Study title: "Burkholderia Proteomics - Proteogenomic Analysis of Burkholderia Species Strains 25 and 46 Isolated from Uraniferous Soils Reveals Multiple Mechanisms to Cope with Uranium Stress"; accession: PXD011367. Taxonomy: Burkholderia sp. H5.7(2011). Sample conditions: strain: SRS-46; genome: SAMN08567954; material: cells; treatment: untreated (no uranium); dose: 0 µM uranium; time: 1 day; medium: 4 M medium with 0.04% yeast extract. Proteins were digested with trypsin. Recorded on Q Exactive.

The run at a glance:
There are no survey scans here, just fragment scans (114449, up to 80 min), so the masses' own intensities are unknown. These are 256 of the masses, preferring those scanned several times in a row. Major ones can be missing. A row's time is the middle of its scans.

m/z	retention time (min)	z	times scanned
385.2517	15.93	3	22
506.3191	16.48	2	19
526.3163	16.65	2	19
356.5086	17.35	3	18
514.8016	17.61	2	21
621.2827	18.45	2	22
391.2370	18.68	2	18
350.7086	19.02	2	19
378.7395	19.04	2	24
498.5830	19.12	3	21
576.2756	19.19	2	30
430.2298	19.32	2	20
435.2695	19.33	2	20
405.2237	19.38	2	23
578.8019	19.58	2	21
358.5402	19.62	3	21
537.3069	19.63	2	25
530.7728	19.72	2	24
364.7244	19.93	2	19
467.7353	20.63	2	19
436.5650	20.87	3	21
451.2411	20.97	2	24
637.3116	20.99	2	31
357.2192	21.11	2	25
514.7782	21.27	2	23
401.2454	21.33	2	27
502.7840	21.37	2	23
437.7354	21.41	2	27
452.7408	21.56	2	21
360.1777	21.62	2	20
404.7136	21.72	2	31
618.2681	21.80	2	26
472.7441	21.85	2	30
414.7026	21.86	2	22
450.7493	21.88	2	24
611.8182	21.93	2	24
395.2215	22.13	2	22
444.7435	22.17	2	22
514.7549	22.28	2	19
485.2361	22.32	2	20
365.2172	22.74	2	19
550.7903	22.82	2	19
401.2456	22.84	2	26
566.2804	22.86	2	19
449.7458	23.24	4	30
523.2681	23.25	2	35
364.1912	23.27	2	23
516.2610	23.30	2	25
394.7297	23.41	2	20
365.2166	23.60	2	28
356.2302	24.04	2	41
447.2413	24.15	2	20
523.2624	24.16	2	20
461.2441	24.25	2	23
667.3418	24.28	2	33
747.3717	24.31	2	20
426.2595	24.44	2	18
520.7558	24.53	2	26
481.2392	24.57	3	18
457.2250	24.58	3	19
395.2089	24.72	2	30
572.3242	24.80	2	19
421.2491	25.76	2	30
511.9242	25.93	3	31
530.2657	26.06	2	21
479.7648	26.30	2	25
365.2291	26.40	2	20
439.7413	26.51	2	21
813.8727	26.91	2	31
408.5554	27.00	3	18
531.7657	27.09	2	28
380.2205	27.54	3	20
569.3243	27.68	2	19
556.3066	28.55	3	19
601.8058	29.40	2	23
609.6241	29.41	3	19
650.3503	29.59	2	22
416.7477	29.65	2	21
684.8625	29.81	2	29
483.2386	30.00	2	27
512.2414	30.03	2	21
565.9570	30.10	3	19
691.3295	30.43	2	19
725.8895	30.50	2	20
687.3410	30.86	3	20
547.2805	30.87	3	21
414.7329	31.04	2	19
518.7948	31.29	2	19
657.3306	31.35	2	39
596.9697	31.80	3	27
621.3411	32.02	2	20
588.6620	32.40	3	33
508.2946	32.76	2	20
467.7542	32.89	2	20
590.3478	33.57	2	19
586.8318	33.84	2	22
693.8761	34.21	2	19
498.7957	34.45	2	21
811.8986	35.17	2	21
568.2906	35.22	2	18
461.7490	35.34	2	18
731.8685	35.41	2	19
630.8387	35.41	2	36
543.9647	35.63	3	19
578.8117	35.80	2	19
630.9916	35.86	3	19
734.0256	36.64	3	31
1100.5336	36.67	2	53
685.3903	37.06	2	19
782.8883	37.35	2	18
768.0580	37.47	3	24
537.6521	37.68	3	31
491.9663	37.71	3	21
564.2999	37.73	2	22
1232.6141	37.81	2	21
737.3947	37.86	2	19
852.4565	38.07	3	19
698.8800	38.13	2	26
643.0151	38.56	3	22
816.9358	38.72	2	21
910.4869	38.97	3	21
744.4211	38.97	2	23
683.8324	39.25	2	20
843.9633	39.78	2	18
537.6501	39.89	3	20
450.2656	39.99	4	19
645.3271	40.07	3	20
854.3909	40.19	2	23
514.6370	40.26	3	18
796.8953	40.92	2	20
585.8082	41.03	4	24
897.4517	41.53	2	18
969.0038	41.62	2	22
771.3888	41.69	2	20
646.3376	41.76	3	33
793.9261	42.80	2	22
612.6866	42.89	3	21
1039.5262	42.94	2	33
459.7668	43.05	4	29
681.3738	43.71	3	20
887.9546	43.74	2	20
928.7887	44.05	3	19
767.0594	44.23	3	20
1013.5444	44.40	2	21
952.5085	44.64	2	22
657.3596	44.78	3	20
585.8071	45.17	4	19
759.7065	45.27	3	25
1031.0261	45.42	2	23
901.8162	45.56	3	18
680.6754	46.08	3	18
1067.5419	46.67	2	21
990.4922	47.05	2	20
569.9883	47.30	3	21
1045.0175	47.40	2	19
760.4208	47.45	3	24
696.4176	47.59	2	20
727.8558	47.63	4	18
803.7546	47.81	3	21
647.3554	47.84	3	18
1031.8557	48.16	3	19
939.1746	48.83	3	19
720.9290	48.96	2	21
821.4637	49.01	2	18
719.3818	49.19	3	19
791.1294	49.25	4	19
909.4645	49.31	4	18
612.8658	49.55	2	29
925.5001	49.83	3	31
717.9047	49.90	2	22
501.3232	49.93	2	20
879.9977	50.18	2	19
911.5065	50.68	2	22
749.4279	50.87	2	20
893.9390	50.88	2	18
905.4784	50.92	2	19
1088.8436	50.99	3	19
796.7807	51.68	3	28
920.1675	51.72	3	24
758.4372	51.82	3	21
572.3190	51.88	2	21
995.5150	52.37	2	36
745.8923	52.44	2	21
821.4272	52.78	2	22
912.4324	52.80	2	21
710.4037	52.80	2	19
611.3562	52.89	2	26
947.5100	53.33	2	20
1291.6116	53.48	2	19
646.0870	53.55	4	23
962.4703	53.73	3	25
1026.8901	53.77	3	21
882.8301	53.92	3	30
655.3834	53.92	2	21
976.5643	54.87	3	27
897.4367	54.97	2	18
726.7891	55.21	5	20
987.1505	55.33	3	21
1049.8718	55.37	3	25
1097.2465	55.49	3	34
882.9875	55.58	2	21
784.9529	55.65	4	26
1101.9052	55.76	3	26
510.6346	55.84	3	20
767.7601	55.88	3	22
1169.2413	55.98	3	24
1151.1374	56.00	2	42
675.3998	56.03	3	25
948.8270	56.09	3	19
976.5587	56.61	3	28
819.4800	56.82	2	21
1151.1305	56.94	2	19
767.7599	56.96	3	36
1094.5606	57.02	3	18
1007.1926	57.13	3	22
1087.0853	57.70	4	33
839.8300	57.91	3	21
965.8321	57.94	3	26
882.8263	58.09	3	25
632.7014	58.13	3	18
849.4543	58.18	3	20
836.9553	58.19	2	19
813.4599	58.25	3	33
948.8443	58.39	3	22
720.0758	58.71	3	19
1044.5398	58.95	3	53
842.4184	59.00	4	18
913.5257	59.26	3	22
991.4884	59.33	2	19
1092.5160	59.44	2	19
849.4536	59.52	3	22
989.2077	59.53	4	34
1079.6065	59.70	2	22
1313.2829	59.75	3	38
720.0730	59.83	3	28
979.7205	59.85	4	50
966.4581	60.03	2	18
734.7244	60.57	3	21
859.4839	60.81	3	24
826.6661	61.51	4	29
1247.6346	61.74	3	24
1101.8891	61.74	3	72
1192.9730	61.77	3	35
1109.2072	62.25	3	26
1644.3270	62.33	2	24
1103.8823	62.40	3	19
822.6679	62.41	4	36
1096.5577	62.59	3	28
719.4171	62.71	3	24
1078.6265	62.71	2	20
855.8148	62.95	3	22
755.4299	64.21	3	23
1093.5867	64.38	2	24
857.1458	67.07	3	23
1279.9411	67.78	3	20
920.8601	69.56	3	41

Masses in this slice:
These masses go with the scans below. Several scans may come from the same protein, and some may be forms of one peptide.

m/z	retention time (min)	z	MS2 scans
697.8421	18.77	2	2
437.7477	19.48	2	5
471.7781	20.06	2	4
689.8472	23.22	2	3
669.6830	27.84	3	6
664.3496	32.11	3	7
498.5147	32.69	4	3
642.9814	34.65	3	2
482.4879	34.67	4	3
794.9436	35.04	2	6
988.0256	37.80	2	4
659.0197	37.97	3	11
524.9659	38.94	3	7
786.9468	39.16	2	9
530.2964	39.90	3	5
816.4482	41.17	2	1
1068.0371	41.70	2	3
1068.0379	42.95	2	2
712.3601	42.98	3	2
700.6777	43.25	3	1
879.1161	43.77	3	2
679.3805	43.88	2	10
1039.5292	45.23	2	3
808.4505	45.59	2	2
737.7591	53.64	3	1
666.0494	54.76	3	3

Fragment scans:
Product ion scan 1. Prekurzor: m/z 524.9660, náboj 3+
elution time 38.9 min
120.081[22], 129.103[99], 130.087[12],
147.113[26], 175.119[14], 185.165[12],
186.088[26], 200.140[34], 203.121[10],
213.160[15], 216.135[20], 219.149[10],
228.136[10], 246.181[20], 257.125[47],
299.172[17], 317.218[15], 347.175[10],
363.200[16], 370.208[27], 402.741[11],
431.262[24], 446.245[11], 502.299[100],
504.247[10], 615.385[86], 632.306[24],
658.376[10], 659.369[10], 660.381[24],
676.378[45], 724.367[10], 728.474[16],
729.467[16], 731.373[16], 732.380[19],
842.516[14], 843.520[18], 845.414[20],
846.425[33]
Proposed peptide: SKMVEGVNILANAVK, probability 0.99
Protein: Chaperonin GroEL (groEL, Q9ZFE0, Burkholderia cepacia)
Marked peaks:
mz,ion
147.113,y1
246.181,y2
317.218,y3
431.262,y4
502.299,y5
615.385,y6
728.474,y7
842.516,y8
216.135,b2
347.175,b3
446.245,b4
632.306,b6
731.373,b7
845.414,b8
129.103,y1-H2O
130.087,y1-NH3
186.088,int. AN
200.140,int. NI-CO
228.136,int. NI
257.125,int. ANA
299.172,int. LAN
370.208,int. LANA

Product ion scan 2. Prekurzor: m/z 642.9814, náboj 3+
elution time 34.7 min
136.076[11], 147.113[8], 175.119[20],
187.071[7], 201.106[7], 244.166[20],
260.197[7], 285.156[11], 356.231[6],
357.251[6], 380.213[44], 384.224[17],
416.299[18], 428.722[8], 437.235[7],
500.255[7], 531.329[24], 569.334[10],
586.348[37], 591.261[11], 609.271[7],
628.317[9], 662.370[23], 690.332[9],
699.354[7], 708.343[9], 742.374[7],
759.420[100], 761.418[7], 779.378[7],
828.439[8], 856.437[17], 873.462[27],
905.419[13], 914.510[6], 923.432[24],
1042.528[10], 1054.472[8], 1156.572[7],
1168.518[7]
Proposed peptide: EGMKYVASGMNPMDLKR, probability 0.99
Protein: Chaperonin GroEL (groEL, Q9ZFE0, Burkholderia cepacia)
Marked peaks:
mz,ion
175.119,y1
416.299,y3
531.329,y4
662.370,y5
759.420,y6
380.213,y6 2+
873.462,y7
437.235,y7 2+
187.071,b2
609.271,b5
708.343,b6
779.378,b7
923.432,b9
1054.472,b10
1168.518,b11
856.437,y7-NH3
428.722,y7-NH3 2+
591.261,b5-H2O
690.332,b6-H2O
905.419,b9-H2O
136.076,imm Y

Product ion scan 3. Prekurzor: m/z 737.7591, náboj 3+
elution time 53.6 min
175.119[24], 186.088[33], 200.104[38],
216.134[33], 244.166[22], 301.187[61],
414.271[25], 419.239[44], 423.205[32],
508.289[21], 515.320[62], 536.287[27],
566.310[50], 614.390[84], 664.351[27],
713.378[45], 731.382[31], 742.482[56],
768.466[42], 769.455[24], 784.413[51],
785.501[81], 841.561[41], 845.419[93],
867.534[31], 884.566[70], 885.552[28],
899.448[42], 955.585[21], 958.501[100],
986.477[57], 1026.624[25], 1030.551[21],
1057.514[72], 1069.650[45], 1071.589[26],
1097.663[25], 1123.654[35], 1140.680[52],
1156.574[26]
Relative to scan 1, the neutral mass is about 638.38 Da heavier. The peaks in common include that scan's b2, b7 and b8. Moved by the same mass: scan 1's y1 to 785.501 (y7 here), y2 to 884.566 (y8 here), y3 to 955.585 (y9 here), y4 to 1069.650 (y10 here), y5 to 1140.680 (y11 here).
Proposed peptide: SKMVEGVNILANAVK(+43.01)VTLGPK, probability 0.90
Protein: Chaperonin GroEL (groEL, Q9ZFE0, Burkholderia cepacia)
Marked peaks:
mz,ion
244.166,y2
301.187,y3
414.271,y4
515.320,y5
614.390,y6
785.501,y7
884.566,y8
955.585,y9
1069.650,y10
1140.680,y11
216.134,b2
731.382,b7
845.419,b8
423.205,b8 2+
958.501,b9
1071.589,b10
536.287,b10 2+
664.351,b13 2+
768.466,y7-NH3
867.534,y8-NH3
1123.654,y11-NH3
713.378,b7-H2O
186.088,int. AN

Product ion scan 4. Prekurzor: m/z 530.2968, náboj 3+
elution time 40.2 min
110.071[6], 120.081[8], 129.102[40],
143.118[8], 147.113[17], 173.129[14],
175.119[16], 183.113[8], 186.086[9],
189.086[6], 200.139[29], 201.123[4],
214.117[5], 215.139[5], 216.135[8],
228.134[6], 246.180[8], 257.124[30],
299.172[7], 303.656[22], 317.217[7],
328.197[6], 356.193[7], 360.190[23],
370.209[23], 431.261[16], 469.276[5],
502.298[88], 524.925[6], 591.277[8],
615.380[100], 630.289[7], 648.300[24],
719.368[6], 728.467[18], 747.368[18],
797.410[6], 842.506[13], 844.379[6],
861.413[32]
Relative to scan 1, the neutral mass is about 15.99 Da heavier. The peaks in common include scan 1's y1, y2, y3, y4, y5, y6, y7 and y8. Shifted by that mass: scan 1's b6 to 648.300, b7 to 747.368, b8 to 861.413.
Proposed peptide: SKM(+15.99)VEGVNILANAVK, probability 0.99
Protein: Chaperonin GroEL (groEL, Q9ZFE0, Burkholderia cepacia)
Marked peaks:
mz,ion
147.113,y1
246.180,y2
317.217,y3
431.261,y4
502.298,y5
615.380,y6
728.467,y7
842.506,y8
216.135,b2
591.277,b5
648.300,b6
747.368,b7
861.413,b8
129.102,y1-H2O
299.172,b3-CH4SO
630.289,b6-H2O
797.410,b8-CH4SO
844.379,b8-NH3
186.086,int. AN
200.139,int. NI-CO
214.117,int. VN
228.134,int. NI
257.124,int. ANA
356.193,int. ANAV
370.209,int. LANA

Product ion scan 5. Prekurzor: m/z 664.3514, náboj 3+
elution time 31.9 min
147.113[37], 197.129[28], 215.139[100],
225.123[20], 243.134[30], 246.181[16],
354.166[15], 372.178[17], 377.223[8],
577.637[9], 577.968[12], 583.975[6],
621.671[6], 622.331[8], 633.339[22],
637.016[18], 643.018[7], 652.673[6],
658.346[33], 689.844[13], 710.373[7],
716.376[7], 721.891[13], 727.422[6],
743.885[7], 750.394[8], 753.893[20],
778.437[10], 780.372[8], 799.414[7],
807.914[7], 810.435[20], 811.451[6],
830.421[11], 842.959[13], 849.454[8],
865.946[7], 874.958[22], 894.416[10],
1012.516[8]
Proposed peptide: EIELKDKLQNM(+15.99)GAQMVK, probability 0.99
Protein: Chaperonin GroEL (groEL, Q9ZFE0, Burkholderia cepacia)
Marked peaks:
mz,ion
147.113,y1
246.181,y2
377.223,y3
633.339,y6
780.372,y7
894.416,y8
689.844,y12 2+
753.893,y13 2+
810.435,y14 2+
874.958,y15 2+
243.134,b2
372.178,b3
743.885,b13 2+
807.914,b14 2+
716.376,y7-CH4SO
830.421,y8-CH4SO
721.891,y13-CH4SO 2+
778.437,y14-CH4SO 2+
842.959,y15-CH4SO 2+
865.946,y15-H2O 2+
225.123,b2-H2O
354.166,b3-H2O
710.373,b6-H2O
215.139,a2
643.018,parent-CH4SO 3+
658.346,parent-H2O 3+

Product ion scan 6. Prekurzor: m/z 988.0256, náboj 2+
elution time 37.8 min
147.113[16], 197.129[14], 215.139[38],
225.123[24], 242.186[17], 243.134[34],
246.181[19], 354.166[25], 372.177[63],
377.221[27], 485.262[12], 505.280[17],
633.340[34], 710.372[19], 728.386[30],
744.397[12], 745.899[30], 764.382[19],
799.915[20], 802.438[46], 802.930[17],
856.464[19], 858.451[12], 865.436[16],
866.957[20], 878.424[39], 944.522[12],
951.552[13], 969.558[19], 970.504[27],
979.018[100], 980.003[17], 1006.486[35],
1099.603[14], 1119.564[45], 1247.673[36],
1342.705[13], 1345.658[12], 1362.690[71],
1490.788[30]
Compared with scan 5, this peptide measures about 16.00 Da lighter. The peaks in common include scan 5's b2, b3, y1, y2, y3 and y6. Shifted by that mass, divided by the ion's charge: that scan's b14 2+ to 799.915, y7 to 764.382, y8 to 878.424, y13 2+ to 745.899, y14 2+ to 802.438.
Proposed peptide: EIELKDKLQNMGAQMVK, probability 0.99
Protein: Chaperonin GroEL (groEL, Q9ZFE0, Burkholderia cepacia)
Marked peaks:
mz,ion
147.113,y1
246.181,y2
377.221,y3
505.280,y4
633.340,y6
764.382,y7
878.424,y8
1006.486,y9
1119.564,y10
1247.673,y11
1362.690,y12
1490.788,y13
745.899,y13 2+
802.438,y14 2+
866.957,y15 2+
243.134,b2
372.177,b3
485.262,b4
728.386,b6
969.558,b8
1342.705,b11
799.915,b14 2+
865.436,b15 2+
1345.658,y12-NH3
858.451,y15-NH3 2+
225.123,b2-H2O
354.166,b3-H2O
710.372,b6-H2O
951.552,b8-H2O
215.139,a2
979.018,parent-H2O 2+
242.186,int. LK

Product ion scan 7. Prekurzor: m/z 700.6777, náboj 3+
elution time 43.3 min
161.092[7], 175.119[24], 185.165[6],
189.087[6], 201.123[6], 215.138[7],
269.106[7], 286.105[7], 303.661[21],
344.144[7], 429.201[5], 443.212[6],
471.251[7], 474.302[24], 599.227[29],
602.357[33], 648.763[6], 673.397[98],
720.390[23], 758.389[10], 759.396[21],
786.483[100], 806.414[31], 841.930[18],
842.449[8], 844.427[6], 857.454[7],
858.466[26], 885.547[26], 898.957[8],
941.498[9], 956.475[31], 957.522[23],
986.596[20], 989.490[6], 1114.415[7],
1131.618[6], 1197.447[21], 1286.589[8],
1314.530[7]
Proposed peptide: TSDNAGDGTTTATVLAQSIVR with a sodium ion in place of a proton (+21.982 Da); the site is not settled, probability 0.90
Protein: Chaperonin GroEL (groEL, Q9ZFE0, Burkholderia cepacia)
Marked peaks:
mz,ion
175.119,y1
474.302,y4
602.357,y5
673.397,y6
786.483,y7
885.547,y8
986.596,y9
806.414,y16 2+
841.930,y17 2+
898.957,y18 2+
956.475,y19 2+
189.087,b2
1114.415,b12
1314.530,b14
286.105,b3-H2O
1197.447,b13-H2O
161.092,a2
201.123,int. TV

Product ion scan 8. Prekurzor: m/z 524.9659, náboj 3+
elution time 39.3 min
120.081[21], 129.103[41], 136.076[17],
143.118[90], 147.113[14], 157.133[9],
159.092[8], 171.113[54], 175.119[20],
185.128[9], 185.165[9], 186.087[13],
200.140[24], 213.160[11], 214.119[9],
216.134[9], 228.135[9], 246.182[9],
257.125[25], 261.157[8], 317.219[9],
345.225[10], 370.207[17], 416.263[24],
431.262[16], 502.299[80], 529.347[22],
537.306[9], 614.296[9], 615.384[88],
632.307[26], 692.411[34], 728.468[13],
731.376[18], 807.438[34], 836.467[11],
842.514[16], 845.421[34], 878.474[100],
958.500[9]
Same precursor as scan 1 and at about the same time. Recurring here: that scan's y1, y2, y3, y4, y5, y6, y7 and y8.
Proposed peptide: SKMVEGVNILANAVK, probability 0.99
Protein: Chaperonin GroEL (groEL, Q9ZFE0, Burkholderia cepacia)
Marked peaks:
mz,ion
147.113,y1
246.182,y2
317.219,y3
431.262,y4
502.299,y5
615.384,y6
728.468,y7
842.514,y8
216.134,b2
632.307,b6
731.376,b7
845.421,b8
958.500,b9
129.103,y1-H2O
614.296,b6-H2O
257.125,int. ANA
370.207,int. LANA
Looks chimeric with: AVADYIAGLR/2 at m/z 524.79, with b2 171.113, y1 175.119, y3 345.225, y4 416.263, y5 529.347, y6 692.411, y7 807.438, y8 878.474

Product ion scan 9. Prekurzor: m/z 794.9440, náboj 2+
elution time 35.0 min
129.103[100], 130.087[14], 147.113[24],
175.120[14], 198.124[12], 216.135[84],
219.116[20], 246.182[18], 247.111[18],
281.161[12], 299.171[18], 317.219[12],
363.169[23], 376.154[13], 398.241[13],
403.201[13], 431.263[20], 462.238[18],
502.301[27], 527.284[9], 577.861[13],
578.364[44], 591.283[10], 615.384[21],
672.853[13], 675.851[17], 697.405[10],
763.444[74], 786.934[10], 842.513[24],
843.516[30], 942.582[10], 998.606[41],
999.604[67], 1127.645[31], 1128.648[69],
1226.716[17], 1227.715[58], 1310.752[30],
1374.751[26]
The same neutral mass as scan 4, in a different charge state, but 5 min earlier. Shared peaks include that scan's b5, y1, y2, y3, y4, y5, y6 and y8.
Proposed peptide: SKM(+15.99)VEGVNILANAVK, probability 0.99
Protein: Chaperonin GroEL (groEL, Q9ZFE0, Burkholderia cepacia)
Marked peaks:
mz,ion
147.113,y1
246.182,y2
317.219,y3
431.263,y4
502.301,y5
615.384,y6
842.513,y8
998.606,y10
1127.645,y11
1226.716,y12
216.135,b2
363.169,b3
462.238,b4
591.283,b5
129.103,y1-H2O
130.087,y1-NH3
198.124,b2-H2O
299.171,b3-CH4SO
398.241,b4-CH4SO
527.284,b5-CH4SO
376.154,int. M(+15.99)VE

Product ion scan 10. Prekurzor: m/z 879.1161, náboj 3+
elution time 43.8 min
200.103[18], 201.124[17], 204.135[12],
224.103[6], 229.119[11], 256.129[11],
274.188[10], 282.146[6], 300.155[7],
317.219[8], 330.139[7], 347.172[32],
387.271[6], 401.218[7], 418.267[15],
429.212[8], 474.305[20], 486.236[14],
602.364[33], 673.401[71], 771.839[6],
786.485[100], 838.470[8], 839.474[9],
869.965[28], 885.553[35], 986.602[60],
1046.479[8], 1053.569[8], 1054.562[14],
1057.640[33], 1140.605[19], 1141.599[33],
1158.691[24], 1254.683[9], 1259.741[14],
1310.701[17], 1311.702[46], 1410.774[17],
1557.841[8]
Relative to scan 7, this peptide measures about 535.32 Da heavier. Shared peaks include that scan's y4, y5, y6, y7, y8 and y9.
Proposed peptide: EVASK(+43.01)TSDNAGDGTTTATVLAQSIVR, probability 0.85; else another sequence or form, probability 0.15
Protein: Chaperonin GroEL (groEL, Q9ZFE0, Burkholderia cepacia)
Marked peaks:
mz,ion
274.188,y2
387.271,y3
474.305,y4
602.364,y5
673.401,y6
786.485,y7
885.553,y8
986.602,y9
1057.640,y10
1158.691,y11
1259.741,y12
229.119,b2
300.155,b3
1046.479,b10
282.146,b3-H2O
201.124,a2
200.103,int. AQ

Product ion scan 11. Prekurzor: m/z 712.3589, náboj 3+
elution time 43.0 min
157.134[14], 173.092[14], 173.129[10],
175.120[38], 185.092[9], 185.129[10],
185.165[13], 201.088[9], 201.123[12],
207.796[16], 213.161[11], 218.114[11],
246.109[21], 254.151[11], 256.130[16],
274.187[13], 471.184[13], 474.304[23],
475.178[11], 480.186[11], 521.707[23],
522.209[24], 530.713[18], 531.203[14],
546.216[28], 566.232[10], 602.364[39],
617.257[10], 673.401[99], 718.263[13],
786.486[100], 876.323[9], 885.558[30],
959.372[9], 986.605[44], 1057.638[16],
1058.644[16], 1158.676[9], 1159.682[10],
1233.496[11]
Against scan 7, this peptide measures about 35.04 Da heavier. Recurring here: scan 7's y1, y4, y5, y6, y7, y8 and y9.
Proposed peptide: (+57.02)-TSDNAGDGTTTATVLAQSIVR, probability 0.60; else TSD(+57.02)NAGDGTTTATVLAQSIVR, probability 0.05; else another sequence or form, probability 0.35
Same sequence; the site is what is uncertain.
Protein: Chaperonin GroEL (groEL, Q9ZFE0, Burkholderia cepacia), if the peptide is right
Marked peaks, assuming the first:
mz,ion
175.120,y1
274.187,y2
474.304,y4
602.364,y5
673.401,y6
786.486,y7
885.558,y8
986.605,y9
1057.638,y10
1158.676,y11
246.109,b2
475.178,b4
546.216,b5
718.263,b7
876.323,b9
959.372,b10-H2O
1233.496,b13-NH3
218.114,a2
157.134,int. LA-CO
173.092,int. TA
173.129,int. TV-CO
185.129,int. LA
185.165,int. VL-CO
201.123,int. TV
213.161,int. VL
1058.644,y10 13C
1159.682,y11 13C

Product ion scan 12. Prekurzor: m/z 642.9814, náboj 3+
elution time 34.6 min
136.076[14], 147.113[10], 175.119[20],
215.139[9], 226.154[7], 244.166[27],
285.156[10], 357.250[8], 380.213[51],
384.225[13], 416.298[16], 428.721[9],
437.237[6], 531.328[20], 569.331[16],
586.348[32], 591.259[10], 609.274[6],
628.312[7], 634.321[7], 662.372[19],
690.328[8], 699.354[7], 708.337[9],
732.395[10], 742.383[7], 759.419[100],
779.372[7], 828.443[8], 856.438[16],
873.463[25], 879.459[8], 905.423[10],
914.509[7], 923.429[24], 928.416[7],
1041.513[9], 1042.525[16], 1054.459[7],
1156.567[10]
Same precursor as scan 2 and at about the same time. The peaks in common include scan 2's y1, y3, y4, y5, y6, y6 2+, y7 and y7 2+.
Proposed peptide: EGMKYVASGMNPMDLKR, probability 0.99
Protein: Chaperonin GroEL (groEL, Q9ZFE0, Burkholderia cepacia)
Marked peaks:
mz,ion
175.119,y1
416.298,y3
531.328,y4
662.372,y5
759.419,y6
380.213,y6 2+
873.463,y7
437.237,y7 2+
609.274,b5
708.337,b6
779.372,b7
923.429,b9
1054.459,b10
742.383,y6-NH3
856.438,y7-NH3
428.721,y7-NH3 2+
591.259,b5-H2O
690.328,b6-H2O
905.423,b9-H2O
136.076,imm Y

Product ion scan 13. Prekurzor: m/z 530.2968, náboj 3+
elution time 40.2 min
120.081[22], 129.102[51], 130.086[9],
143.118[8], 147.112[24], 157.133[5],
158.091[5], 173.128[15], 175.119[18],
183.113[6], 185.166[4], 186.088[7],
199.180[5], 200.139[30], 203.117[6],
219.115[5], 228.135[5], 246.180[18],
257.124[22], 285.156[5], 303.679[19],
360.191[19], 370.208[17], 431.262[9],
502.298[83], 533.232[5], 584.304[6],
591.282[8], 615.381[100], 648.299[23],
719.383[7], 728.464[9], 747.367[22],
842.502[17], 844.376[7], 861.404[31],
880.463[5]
Same precursor as scan 4 and at about the same time. Shared peaks include that scan's b8, y1, y2, y4, y5, y6, y7 and y8.
Proposed peptide: SKM(+15.99)VEGVNILANAVK, probability 0.99
Protein: Chaperonin GroEL (groEL, Q9ZFE0, Burkholderia cepacia)
Marked peaks:
mz,ion
147.112,y1
246.180,y2
431.262,y4
502.298,y5
615.381,y6
728.464,y7
842.502,y8
591.282,b5
648.299,b6
747.367,b7
861.404,b8
129.102,y1-H2O
130.086,y1-NH3
584.304,b6-CH4SO
844.376,b8-NH3
158.091,int. AN-CO
186.088,int. AN
200.139,int. NI-CO
228.135,int. NI
257.124,int. ANA
285.156,int. NAV
370.208,int. LANA

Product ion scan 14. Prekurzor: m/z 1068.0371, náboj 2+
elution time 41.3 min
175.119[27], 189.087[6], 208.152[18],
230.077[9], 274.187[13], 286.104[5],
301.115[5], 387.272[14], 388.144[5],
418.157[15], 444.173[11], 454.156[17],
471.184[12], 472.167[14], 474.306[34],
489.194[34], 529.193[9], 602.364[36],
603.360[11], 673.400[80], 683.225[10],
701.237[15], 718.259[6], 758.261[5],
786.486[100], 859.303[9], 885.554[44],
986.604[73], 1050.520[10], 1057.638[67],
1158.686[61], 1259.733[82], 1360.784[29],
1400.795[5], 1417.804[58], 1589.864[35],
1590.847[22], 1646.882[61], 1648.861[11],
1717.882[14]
Relative to scan 7, this peptide measures about 35.05 Da heavier. Recurring here: scan 7's b2, y1, y4, y5, y6, y7, y8 and y9.
Proposed peptide: TSDNAGD(+57.02)GTTTATVLAQSIVR, probability 0.90
Protein: Chaperonin GroEL (groEL, Q9ZFE0, Burkholderia cepacia)
Marked peaks:
mz,ion
175.119,y1
274.187,y2
387.272,y3
474.306,y4
602.364,y5
673.400,y6
786.486,y7
885.554,y8
986.604,y9
1057.638,y10
1158.686,y11
1259.733,y12
1360.784,y13
1417.804,y14
1589.864,y15
1646.882,y16
189.087,b2
418.157,b4
489.194,b5
718.259,b7
1400.795,y14-NH3
286.104,b3-H2O
471.184,b5-H2O
472.167,b5-NH3
529.193,b6-NH3
701.237,b7-NH3
758.261,b8-NH3
859.303,b9-NH3
230.077,int. DN
301.115,int. DNA
388.144,int. SDNA

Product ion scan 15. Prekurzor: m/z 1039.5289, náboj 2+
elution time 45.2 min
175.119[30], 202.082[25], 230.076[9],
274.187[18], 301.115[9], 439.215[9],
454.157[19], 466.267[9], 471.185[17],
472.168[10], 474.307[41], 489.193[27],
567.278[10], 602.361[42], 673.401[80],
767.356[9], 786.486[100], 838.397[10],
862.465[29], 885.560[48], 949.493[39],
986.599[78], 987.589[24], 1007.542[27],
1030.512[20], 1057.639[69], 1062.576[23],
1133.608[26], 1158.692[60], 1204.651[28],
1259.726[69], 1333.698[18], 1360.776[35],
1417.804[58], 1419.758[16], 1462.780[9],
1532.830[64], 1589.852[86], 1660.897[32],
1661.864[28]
Compared with scan 14, the neutral mass is about 57.02 Da lighter. Shared peaks include scan 14's y7, y8, y9, y10, y11, y12, y13 and y14. Shifted by that mass: that scan's y15 to 1532.830, y16 to 1589.852.
Proposed peptide: TSDNAGDGTTTATVLAQSIVR, probability 0.99
Protein: Chaperonin GroEL (groEL, Q9ZFE0, Burkholderia cepacia)
Marked peaks:
mz,ion
175.119,y1
274.187,y2
474.307,y4
602.361,y5
673.401,y6
786.486,y7
885.560,y8
986.599,y9
1057.639,y10
1158.692,y11
1259.726,y12
1360.776,y13
1417.804,y14
1532.830,y15
1589.852,y16
1660.897,y17
489.193,b5
471.185,b5-H2O
472.168,b5-NH3
1030.512,parent-H2O 2+
202.082,int. DN-CO
230.076,int. DN
301.115,int. DNA

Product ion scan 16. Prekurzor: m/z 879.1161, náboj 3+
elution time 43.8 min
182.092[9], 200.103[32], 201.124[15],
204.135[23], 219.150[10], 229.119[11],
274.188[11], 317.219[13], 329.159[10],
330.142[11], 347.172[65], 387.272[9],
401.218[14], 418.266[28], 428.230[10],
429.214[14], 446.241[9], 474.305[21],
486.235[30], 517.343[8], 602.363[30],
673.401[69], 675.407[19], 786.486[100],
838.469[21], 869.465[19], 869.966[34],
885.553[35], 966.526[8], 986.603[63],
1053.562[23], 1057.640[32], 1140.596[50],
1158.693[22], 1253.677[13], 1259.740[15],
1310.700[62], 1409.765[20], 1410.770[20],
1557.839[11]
Proposed peptide: EVASK(+43.01)TSDNAGDGTTTATVLAQSIVR, probability 0.40; else another sequence or form, probability 0.60
Protein: Chaperonin GroEL (groEL, Q9ZFE0, Burkholderia cepacia), if the peptide is right
Marked peaks:
mz,ion
274.188,y2
387.272,y3
474.305,y4
602.363,y5
673.401,y6
786.486,y7
885.553,y8
986.603,y9
1057.640,y10
1158.693,y11
1259.740,y12
229.119,b2
201.124,a2
200.103,int. AQ

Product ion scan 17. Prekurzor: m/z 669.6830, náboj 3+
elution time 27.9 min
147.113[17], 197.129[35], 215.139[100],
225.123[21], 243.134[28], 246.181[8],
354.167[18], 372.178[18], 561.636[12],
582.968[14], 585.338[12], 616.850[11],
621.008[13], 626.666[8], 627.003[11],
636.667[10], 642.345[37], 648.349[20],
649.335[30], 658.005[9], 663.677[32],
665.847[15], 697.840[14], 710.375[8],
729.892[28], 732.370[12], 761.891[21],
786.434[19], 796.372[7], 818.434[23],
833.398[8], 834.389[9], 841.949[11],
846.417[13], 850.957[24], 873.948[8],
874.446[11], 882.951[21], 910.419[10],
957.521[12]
Relative to scan 5, this peptide measures about 15.99 Da heavier. Shared peaks include scan 5's b2, b3, y1 and y2. Moved by the same mass, divided by the ion's charge: that scan's y6 to 649.335, y7 to 796.372, y8 to 910.419, y12 2+ to 697.840, y13 2+ to 761.891.
Proposed peptide: EIELKDKLQNM(+15.99)GAQM(+15.99)VK, probability 0.99
Protein: Chaperonin GroEL (groEL, Q9ZFE0, Burkholderia cepacia)
Marked peaks:
mz,ion
147.113,y1
246.181,y2
649.335,y6
796.372,y7
910.419,y8
697.840,y12 2+
761.891,y13 2+
818.434,y14 2+
882.951,y15 2+
626.666,y16 3+
243.134,b2
372.178,b3
585.338,y6-CH4SO
732.370,y7-CH4SO
846.417,y8-CH4SO
665.847,y12-CH4SO 2+
729.892,y13-CH4SO 2+
786.434,y14-CH4SO 2+
850.957,y15-CH4SO 2+
873.948,y15-H2O 2+
874.446,y15-NH3 2+
225.123,b2-H2O
354.167,b3-H2O
710.375,b6-H2O
215.139,a2
648.349,parent-CH4SO 3+
663.677,parent-H2O 3+
627.003,y16 3+ 13C

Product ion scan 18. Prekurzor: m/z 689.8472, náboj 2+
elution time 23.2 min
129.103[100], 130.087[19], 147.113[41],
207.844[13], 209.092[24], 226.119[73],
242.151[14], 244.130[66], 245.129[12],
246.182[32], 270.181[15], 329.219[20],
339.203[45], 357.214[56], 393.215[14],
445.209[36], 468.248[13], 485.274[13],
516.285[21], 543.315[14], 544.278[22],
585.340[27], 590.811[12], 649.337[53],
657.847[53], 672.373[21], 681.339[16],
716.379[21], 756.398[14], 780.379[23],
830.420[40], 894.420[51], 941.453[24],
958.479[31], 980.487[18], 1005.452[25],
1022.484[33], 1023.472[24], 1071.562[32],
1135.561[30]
Compared with scan 5, this peptide measures about 612.35 Da lighter. Shared peaks include that scan's y1, y2, y7 and y8.
Proposed peptide: DKLQNMGAQM(+15.99)VK, probability 0.99
Protein: Chaperonin GroEL (groEL, Q9ZFE0, Burkholderia cepacia)
Marked peaks:
mz,ion
147.113,y1
246.182,y2
393.215,y3
649.337,y6
780.379,y7
894.420,y8
1022.484,y9
1135.561,y10
244.130,b2
357.214,b3
485.274,b4
129.103,y1-H2O
130.087,y1-NH3
585.340,y6-CH4SO
716.379,y7-CH4SO
830.420,y8-CH4SO
958.479,y9-CH4SO
1005.452,y9-NH3
1071.562,y10-CH4SO
226.119,b2-H2O
339.203,b3-H2O
468.248,b4-NH3
329.219,a3
657.847,parent-CH4SO 2+
681.339,parent-NH3 2+
242.151,int. LQ

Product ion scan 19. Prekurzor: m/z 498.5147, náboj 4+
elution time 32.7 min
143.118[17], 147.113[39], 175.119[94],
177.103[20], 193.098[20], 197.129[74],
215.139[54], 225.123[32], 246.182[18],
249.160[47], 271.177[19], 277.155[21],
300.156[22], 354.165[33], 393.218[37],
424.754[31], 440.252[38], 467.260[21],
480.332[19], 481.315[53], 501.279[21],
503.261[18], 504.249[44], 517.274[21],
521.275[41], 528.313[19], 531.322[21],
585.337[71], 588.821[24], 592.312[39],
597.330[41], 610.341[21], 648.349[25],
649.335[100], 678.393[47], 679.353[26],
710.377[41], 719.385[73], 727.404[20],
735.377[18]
Compared with scan 17, this peptide measures about 16.00 Da lighter. The peaks in common include scan 17's y1, y2 and y6.
Proposed peptide: EIELKDKLQNMGAQM(+15.99)VK, probability 0.90
Protein: Chaperonin GroEL (groEL, Q9ZFE0, Burkholderia cepacia)
Marked peaks:
mz,ion
147.113,y1
246.182,y2
393.218,y3
521.275,y4
592.312,y5
649.335,y6
504.249,y4-NH3
528.313,y5-CH4SO
585.337,y6-CH4SO
225.123,b2-H2O
354.165,b3-H2O
710.377,b6-H2O
597.330,b10-H2O 2+
215.139,a2

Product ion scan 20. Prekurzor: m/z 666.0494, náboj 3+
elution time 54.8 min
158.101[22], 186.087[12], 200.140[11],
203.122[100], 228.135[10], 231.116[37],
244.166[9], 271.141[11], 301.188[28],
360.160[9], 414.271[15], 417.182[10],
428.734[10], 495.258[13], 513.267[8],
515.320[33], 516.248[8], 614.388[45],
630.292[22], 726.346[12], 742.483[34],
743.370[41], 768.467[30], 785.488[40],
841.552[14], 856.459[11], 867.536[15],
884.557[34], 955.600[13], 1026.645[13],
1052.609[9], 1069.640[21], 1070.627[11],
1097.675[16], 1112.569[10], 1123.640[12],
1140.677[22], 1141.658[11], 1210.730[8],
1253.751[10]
Against scan 3, this peptide measures about 215.13 Da lighter. The peaks in common include scan 3's y4, y5, y6, y7, y8, y9, y10 and y11. Moved by the same mass: that scan's b7 to 516.248 (b5 here), b8 to 630.292 (b6 here), b9 to 743.370 (b7 here), b10 to 856.459 (b8 here).
Proposed peptide: MVEGVNILANAVK(+43.01)VTLGPK, probability 0.90
Protein: Chaperonin GroEL (groEL, Q9ZFE0, Burkholderia cepacia)
Marked peaks:
mz,ion
244.166,y2
301.188,y3
414.271,y4
515.320,y5
614.388,y6
785.488,y7
884.557,y8
955.600,y9
1069.640,y10
1140.677,y11
1253.751,y12
231.116,b2
360.160,b3
417.182,b4
516.248,b5
630.292,b6
743.370,b7
856.459,b8
1112.569,b11
768.467,y7-NH3
867.536,y8-NH3
1052.609,y10-NH3
1123.640,y11-NH3
726.346,b7-NH3
203.122,a2
186.087,int. AN
200.140,int. NI-CO
228.135,int. NI
271.141,int. GVN

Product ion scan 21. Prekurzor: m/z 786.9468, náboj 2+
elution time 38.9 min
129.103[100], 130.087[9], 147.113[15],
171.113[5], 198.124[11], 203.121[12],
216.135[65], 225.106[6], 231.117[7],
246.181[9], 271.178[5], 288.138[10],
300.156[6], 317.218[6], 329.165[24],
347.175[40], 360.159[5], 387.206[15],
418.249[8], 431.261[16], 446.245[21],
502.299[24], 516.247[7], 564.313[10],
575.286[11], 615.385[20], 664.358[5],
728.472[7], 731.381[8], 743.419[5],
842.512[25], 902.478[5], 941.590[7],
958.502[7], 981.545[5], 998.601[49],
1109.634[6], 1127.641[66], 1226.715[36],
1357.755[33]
The same neutral mass as scan 1, in a different charge state and at about the same time. Shared peaks include scan 1's y1, y2, y3, y4, y5, y6, y7 and y8.
Proposed peptide: SKMVEGVNILANAVK, probability 0.99
Protein: Chaperonin GroEL (groEL, Q9ZFE0, Burkholderia cepacia)
Marked peaks:
mz,ion
147.113,y1
246.181,y2
317.218,y3
431.261,y4
502.299,y5
615.385,y6
728.472,y7
842.512,y8
941.590,y9
998.601,y10
1127.641,y11
1226.715,y12
1357.755,y13
743.419,y14 2+
216.135,b2
347.175,b3
446.245,b4
575.286,b5
731.381,b7
958.502,b9
664.358,b13 2+
129.103,y1-H2O
130.087,y1-NH3
1109.634,y11-H2O
198.124,b2-H2O
329.165,b3-H2O
418.249,a4
171.113,int. AV
203.121,int. MV-CO
231.117,int. MV
360.159,int. MVE

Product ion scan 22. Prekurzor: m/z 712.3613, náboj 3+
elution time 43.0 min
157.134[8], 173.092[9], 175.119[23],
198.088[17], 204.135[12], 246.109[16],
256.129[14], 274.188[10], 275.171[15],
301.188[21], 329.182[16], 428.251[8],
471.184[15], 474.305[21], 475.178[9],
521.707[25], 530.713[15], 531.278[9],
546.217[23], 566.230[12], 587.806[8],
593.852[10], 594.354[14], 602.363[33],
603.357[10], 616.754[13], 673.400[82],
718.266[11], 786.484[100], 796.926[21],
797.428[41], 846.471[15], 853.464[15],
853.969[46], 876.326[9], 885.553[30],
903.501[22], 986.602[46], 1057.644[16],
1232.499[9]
Same neutral mass as scan 14, in a different charge state, but 2 min later. A modification may sit on another residue here, which would move the fragments between the two sites. Recurring here: scan 14's y2, y4, y5, y6, y7, y8, y9 and y10.
Proposed peptide: (+57.02)-TSDNAGDGTTTATVLAQSIVR, probability 0.60; else TSD(+57.02)NAGDGTTTATVLAQSIVR, probability 0.05; else another sequence or form, probability 0.35
Same sequence; the site is what is uncertain.
Protein: Chaperonin GroEL (groEL, Q9ZFE0, Burkholderia cepacia), if the peptide is right
Marked peaks, assuming the first:
mz,ion
175.119,y1
274.188,y2
474.305,y4
602.363,y5
673.400,y6
786.484,y7
885.553,y8
986.602,y9
1057.644,y10
246.109,b2
475.178,b4
546.217,b5
718.266,b7
876.326,b9
1232.499,b13-H2O
173.092,int. TA
329.182,int. QSI
428.251,int. QSIV

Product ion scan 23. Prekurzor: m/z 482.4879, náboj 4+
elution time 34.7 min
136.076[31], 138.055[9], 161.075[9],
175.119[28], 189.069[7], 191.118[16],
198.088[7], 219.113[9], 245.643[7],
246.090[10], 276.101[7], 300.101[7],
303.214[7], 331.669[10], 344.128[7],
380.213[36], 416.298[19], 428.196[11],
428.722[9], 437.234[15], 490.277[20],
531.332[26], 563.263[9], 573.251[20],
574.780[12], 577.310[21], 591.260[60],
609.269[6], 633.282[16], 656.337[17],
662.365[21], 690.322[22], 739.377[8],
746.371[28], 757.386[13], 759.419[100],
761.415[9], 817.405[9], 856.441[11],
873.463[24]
Same neutral mass as scan 2, in a different charge state and at about the same time. Shared peaks include that scan's b5, y1, y3, y5, y6, y6 2+, y7 and y7 2+.
Proposed peptide: EGMKYVASGMNPMDLKR, probability 0.99
Protein: Chaperonin GroEL (groEL, Q9ZFE0, Burkholderia cepacia)
Marked peaks:
mz,ion
175.119,y1
303.214,y2
416.298,y3
662.365,y5
759.419,y6
380.213,y6 2+
873.463,y7
437.234,y7 2+
574.780,y10 2+
609.269,b5
633.282,b12 2+
856.441,y7-NH3
428.722,y7-NH3 2+
300.101,b3-H2O
428.196,b4-H2O
591.260,b5-H2O
690.322,b6-H2O
161.075,int. GM-CO
189.069,int. GM
246.090,int. MN
276.101,int. SGM
344.128,int. PMD
136.076,imm Y

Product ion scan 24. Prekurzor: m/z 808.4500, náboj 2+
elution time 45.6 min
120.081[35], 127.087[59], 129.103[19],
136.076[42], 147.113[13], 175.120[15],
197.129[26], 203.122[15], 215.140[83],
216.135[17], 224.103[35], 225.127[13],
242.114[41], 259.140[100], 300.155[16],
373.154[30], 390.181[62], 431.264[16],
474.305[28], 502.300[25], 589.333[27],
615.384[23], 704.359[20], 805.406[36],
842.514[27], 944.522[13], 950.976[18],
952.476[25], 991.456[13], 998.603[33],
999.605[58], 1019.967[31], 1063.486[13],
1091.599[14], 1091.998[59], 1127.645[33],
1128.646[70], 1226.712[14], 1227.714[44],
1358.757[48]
Compared with scan 21, this peptide measures about 43.01 Da heavier. Recurring here: scan 21's y1, y4, y5, y6, y8, y10, y11 and y12. Shifted by that mass: that scan's b2 to 259.140, b3 to 390.181.
Proposed peptide: SK(+43.01)MVEGVNILANAVK, probability 0.90
Protein: Chaperonin GroEL (groEL, Q9ZFE0, Burkholderia cepacia)
Marked peaks:
mz,ion
147.113,y1
431.264,y4
502.300,y5
615.384,y6
842.514,y8
998.603,y10
1127.645,y11
1226.712,y12
259.140,b2
390.181,b3
129.103,y1-H2O
242.114,b2-NH3
373.154,b3-NH3

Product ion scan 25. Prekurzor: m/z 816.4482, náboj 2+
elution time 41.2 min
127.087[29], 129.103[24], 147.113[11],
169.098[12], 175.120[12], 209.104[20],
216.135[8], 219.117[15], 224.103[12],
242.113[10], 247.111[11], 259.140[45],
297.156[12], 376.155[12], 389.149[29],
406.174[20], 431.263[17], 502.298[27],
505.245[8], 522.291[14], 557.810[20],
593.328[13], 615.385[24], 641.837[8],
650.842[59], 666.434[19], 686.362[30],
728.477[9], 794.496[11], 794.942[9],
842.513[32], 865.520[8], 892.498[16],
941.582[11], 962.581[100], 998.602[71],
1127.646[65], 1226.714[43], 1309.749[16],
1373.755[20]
Against scan 24, the neutral mass is about 16.00 Da heavier. Shared peaks include that scan's y1, y4, y5, y6, y8, y10, y11 and y12. Shifted by that mass: that scan's b3 to 406.174.
Proposed peptide: SK(+43.01)M(+15.99)VEGVNILANAVK, probability 0.90
Protein: Chaperonin GroEL (groEL, Q9ZFE0, Burkholderia cepacia)
Marked peaks:
mz,ion
147.113,y1
431.263,y4
502.298,y5
615.385,y6
842.513,y8
941.582,y9
998.602,y10
1127.646,y11
1226.714,y12
1373.755,y13
259.140,b2
406.174,b3
505.245,b4
129.103,y1-H2O
1309.749,y13-CH4SO
242.113,b2-NH3
389.149,b3-NH3
219.117,int. M(+15.99)V-CO
247.111,int. M(+15.99)V
376.155,int. M(+15.99)VE

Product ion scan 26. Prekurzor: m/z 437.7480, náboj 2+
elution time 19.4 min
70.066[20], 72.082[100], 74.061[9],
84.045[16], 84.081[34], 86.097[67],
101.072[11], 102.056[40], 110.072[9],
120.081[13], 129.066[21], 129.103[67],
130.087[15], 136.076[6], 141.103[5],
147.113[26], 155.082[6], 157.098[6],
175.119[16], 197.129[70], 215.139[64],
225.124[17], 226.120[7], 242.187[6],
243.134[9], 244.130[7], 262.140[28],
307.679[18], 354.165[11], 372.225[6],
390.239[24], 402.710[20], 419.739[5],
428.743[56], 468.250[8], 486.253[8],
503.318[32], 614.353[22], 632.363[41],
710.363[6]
Against scan 6, this peptide measures about 1100.56 Da lighter. Shared peaks include that scan's b2 and y1. Moved by the same mass: that scan's y12 to 262.140 (y2 here), y13 to 390.239 (y3 here).
Proposed peptide: EIELKDK, probability 0.99
Protein: Chaperonin GroEL (groEL, Q9ZFE0, Burkholderia cepacia)
Marked peaks:
mz,ion
147.113,y1
262.140,y2
390.239,y3
503.318,y4
632.363,y5
243.134,b2
129.103,y1-H2O
130.087,y1-NH3
244.130,y2-H2O
372.225,y3-H2O
614.353,y5-H2O
307.679,y5-H2O 2+
225.124,b2-H2O
354.165,b3-H2O
102.056,a1
215.139,a2
428.743,parent-H2O 2+
242.187,int. LK
486.253,int. ELKD
84.045,imm E-H2O
84.081,imm K-NH3
86.097,imm L/I

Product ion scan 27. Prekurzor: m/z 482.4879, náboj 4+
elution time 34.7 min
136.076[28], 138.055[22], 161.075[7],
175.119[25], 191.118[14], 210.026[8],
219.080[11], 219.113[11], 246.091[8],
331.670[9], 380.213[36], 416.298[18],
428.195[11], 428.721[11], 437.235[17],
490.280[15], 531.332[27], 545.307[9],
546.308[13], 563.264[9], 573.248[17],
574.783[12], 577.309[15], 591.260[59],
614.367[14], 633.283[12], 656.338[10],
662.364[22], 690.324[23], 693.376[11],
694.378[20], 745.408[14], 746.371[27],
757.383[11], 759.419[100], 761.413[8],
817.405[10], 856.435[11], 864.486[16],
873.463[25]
The same precursor as scan 23 and at about the same time. Shared peaks include that scan's y1, y3, y5, y6, y6 2+, y7, y7 2+ and y10 2+.
Proposed peptide: EGMKYVASGMNPMDLKR, probability 0.90
Protein: Chaperonin GroEL (groEL, Q9ZFE0, Burkholderia cepacia)
Marked peaks:
mz,ion
175.119,y1
416.298,y3
662.364,y5
759.419,y6
380.213,y6 2+
873.463,y7
437.235,y7 2+
574.783,y10 2+
633.283,b12 2+
856.435,y7-NH3
428.721,y7-NH3 2+
428.195,b4-H2O
591.260,b5-H2O
690.324,b6-H2O
246.091,int. MN
136.076,imm Y

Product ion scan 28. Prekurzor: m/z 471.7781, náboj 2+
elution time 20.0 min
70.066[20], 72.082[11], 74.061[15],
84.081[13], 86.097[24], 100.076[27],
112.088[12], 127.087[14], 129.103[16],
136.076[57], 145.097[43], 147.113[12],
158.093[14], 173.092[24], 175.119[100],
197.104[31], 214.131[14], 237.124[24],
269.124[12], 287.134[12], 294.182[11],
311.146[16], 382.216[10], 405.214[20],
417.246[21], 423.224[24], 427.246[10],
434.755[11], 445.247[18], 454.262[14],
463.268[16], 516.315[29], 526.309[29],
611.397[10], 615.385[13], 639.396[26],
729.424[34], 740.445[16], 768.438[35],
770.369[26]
Proposed peptide: GRNVVLER, probability 0.70; else GRNVVIER, probability 0.30
The I/L forms fit the peaks equally well.
Protein: Chaperonin GroEL (groEL, Q9ZFE0, Burkholderia cepacia)
Marked peaks, assuming the first:
mz,ion
175.119,y1
417.246,y3
516.315,y4
615.385,y5
729.424,y6
214.131,b2
427.246,b4
526.309,b5
639.396,b6
768.438,b7
158.093,y1-NH3
287.134,y2-NH3
434.755,y7-NH3 2+
197.104,b2-NH3
311.146,b3-NH3
611.397,a6
740.445,a7
463.268,parent-NH3 2+
72.082,imm V
86.097,imm L/I
112.088,imm R-NH3

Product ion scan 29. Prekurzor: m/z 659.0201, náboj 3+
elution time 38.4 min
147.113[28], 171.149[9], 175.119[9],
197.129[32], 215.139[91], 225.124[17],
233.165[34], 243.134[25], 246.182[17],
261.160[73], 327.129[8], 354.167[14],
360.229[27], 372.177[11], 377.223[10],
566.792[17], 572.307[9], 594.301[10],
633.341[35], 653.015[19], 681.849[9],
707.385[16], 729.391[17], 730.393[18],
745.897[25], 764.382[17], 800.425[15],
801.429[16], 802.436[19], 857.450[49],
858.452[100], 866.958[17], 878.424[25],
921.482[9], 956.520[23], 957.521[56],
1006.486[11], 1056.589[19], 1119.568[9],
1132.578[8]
Same neutral mass as scan 6, at another charge. Recurring here: that scan's y6, y7, y8, y9, y10, y13 2+, y14 2+ and y15 2+.
Proposed peptide: EIELKDKLQNMGAQMVK, probability 0.99
Protein: Chaperonin GroEL (groEL, Q9ZFE0, Burkholderia cepacia)
Marked peaks:
mz,ion
147.113,y1
246.182,y2
377.223,y3
633.341,y6
764.382,y7
878.424,y8
1006.486,y9
1119.568,y10
681.849,y12 2+
745.897,y13 2+
802.436,y14 2+
866.958,y15 2+
243.134,b2
372.177,b3
858.452,y15-NH3 2+
225.124,b2-H2O
354.167,b3-H2O
215.139,a2
653.015,parent-H2O 3+

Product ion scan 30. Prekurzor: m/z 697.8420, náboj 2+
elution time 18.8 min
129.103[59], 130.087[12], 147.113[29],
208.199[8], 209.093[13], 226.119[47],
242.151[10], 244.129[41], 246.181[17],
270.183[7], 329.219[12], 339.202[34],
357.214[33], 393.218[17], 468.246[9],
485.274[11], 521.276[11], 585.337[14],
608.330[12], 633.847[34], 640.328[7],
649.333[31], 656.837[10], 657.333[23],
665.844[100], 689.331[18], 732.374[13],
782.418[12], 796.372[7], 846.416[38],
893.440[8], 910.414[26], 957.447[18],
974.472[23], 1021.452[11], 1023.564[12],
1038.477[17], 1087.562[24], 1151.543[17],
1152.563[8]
Against scan 18, this peptide measures about 15.99 Da heavier. Recurring here: scan 18's b2, b3, b4, y1, y2, y3 and y6. Moved by the same mass: that scan's y7 to 796.372, y8 to 910.414, y9 to 1038.477.
Proposed peptide: DKLQNM(+15.99)GAQM(+15.99)VK, probability 0.99
Protein: Chaperonin GroEL (groEL, Q9ZFE0, Burkholderia cepacia)
Marked peaks:
mz,ion
147.113,y1
246.181,y2
393.218,y3
521.276,y4
649.333,y6
796.372,y7
910.414,y8
1038.477,y9
640.328,y11 2+
244.129,b2
357.214,b3
485.274,b4
129.103,y1-H2O
130.087,y1-NH3
585.337,y6-CH4SO
732.374,y7-CH4SO
846.416,y8-CH4SO
974.472,y9-CH4SO
1021.452,y9-NH3
1087.562,y10-CH4SO
608.330,y11-CH4SO 2+
226.119,b2-H2O
339.202,b3-H2O
468.246,b4-NH3
329.219,a3
665.844,parent-CH4SO 2+
689.331,parent-NH3 2+
242.151,int. LQ

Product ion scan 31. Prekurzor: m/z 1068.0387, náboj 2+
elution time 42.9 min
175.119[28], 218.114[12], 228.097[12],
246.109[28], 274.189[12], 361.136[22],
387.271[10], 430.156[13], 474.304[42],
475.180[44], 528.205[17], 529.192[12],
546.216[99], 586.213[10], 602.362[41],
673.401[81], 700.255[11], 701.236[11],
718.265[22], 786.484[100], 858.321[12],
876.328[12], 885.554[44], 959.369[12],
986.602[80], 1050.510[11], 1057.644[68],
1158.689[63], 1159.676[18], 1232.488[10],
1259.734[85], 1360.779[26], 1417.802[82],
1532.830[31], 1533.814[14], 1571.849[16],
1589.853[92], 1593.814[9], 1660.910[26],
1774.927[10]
Proposed peptide: (+57.02)-TSDNAGDGTTTATVLAQSIVR, probability 0.45; else TSD(+57.02)NAGDGTTTATVLAQSIVR, probability 0.05; else another sequence or form, probability 0.50
Same sequence; the site is what is uncertain.
Protein: Chaperonin GroEL (groEL, Q9ZFE0, Burkholderia cepacia), if the peptide is right
Marked peaks, assuming the first:
mz,ion
175.119,y1
274.189,y2
387.271,y3
474.304,y4
602.362,y5
673.401,y6
786.484,y7
885.554,y8
986.602,y9
1057.644,y10
1158.689,y11
1259.734,y12
1360.779,y13
1417.802,y14
1532.830,y15
1589.853,y16
1774.927,y18
246.109,b2
361.136,b3
475.180,b4
546.216,b5
718.265,b7
876.328,b9
1571.849,y16-H2O
228.097,b2-H2O
528.205,b5-H2O
529.192,b5-NH3
586.213,b6-NH3
700.255,b7-H2O
701.236,b7-NH3
858.321,b9-H2O
959.369,b10-H2O
218.114,a2

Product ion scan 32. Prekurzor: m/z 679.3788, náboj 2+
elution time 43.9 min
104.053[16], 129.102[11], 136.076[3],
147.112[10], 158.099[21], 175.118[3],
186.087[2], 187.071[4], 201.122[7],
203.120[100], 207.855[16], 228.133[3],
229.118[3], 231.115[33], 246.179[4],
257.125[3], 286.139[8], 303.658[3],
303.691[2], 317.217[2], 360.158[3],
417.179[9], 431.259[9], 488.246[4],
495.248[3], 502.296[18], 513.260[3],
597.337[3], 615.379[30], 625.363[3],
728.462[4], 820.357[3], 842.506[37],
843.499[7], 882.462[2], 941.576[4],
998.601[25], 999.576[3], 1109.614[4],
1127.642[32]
Against scan 8, this peptide measures about 215.13 Da lighter. Recurring here: scan 8's y1, y2, y3, y4, y5, y6, y7 and y8. Shifted by that mass: that scan's b6 to 417.179 (b4 here).
Proposed peptide: MVEGVNILANAVK, probability 0.99
Protein: Chaperonin GroEL (groEL, Q9ZFE0, Burkholderia cepacia)
Marked peaks:
mz,ion
147.112,y1
246.179,y2
317.217,y3
431.259,y4
502.296,y5
615.379,y6
728.462,y7
842.506,y8
941.576,y9
998.601,y10
1127.642,y11
231.115,b2
360.158,b3
417.179,b4
129.102,y1-H2O
203.120,a2
186.087,int. AN
187.071,int. EG
201.122,int. VE-CO
228.133,int. NI
229.118,int. VE
257.125,int. ANA
286.139,int. VEG
104.053,imm M

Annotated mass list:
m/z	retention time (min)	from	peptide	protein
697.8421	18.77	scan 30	DKLQNM(+15.99)GAQM(+15.99)VK	groEL
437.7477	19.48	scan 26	EIELKDK	groEL
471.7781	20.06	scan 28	GRNVVLER (I or L uncertain)	groEL
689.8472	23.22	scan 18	DKLQNMGAQM(+15.99)VK	groEL
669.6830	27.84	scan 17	EIELKDKLQNM(+15.99)GAQM(+15.99)VK	groEL
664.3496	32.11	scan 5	EIELKDKLQNM(+15.99)GAQMVK	groEL
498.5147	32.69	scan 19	EIELKDKLQNMGAQM(+15.99)VK	groEL
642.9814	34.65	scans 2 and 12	EGMKYVASGMNPMDLKR	groEL
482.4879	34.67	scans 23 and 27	EGMKYVASGMNPMDLKR	groEL
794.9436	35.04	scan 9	SKM(+15.99)VEGVNILANAVK	groEL
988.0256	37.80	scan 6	EIELKDKLQNMGAQMVK	groEL
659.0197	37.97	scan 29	EIELKDKLQNMGAQMVK	groEL
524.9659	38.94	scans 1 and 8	SKMVEGVNILANAVK	groEL
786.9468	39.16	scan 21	SKMVEGVNILANAVK	groEL
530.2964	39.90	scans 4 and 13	SKM(+15.99)VEGVNILANAVK	groEL
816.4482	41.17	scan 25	SK(+43.01)M(+15.99)VEGVNILANAVK	groEL
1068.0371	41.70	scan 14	TSDNAGD(+57.02)GTTTATVLAQSIVR	groEL
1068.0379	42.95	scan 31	(+57.02)-TSDNAGDGTTTATVLAQSIVR (only a guess)	groEL, if the peptide is right
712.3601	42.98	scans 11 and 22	(+57.02)-TSDNAGDGTTTATVLAQSIVR (uncertain)	groEL, if the peptide is right
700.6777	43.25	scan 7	TSDNAGDGTTTATVLAQSIVR + a sodium ion in place of a proton (+21.982 Da) (site open)	groEL
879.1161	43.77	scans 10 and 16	EVASK(+43.01)TSDNAGDGTTTATVLAQSIVR	groEL
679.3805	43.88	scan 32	MVEGVNILANAVK	groEL
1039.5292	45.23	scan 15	TSDNAGDGTTTATVLAQSIVR	groEL
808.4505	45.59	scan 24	SK(+43.01)MVEGVNILANAVK	groEL
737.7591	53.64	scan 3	SKMVEGVNILANAVK(+43.01)VTLGPK	groEL
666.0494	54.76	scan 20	MVEGVNILANAVK(+43.01)VTLGPK	groEL

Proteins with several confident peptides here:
- Scans 1, 2, 3, 4, 5, 6, 7, 8, 9, 10, 12, 13, 14, 15, 17, 18, 19, 20, 21, 23, 24, 25, 26, 27, 28, 29, 30 and 32: 11 peptides of Chaperonin GroEL (groEL, Q9ZFE0, Burkholderia cepacia). These scans cover residues 14-42 and 59-118 of its 546 residues. Scans 11, 16, 22 and 31 may belong here too.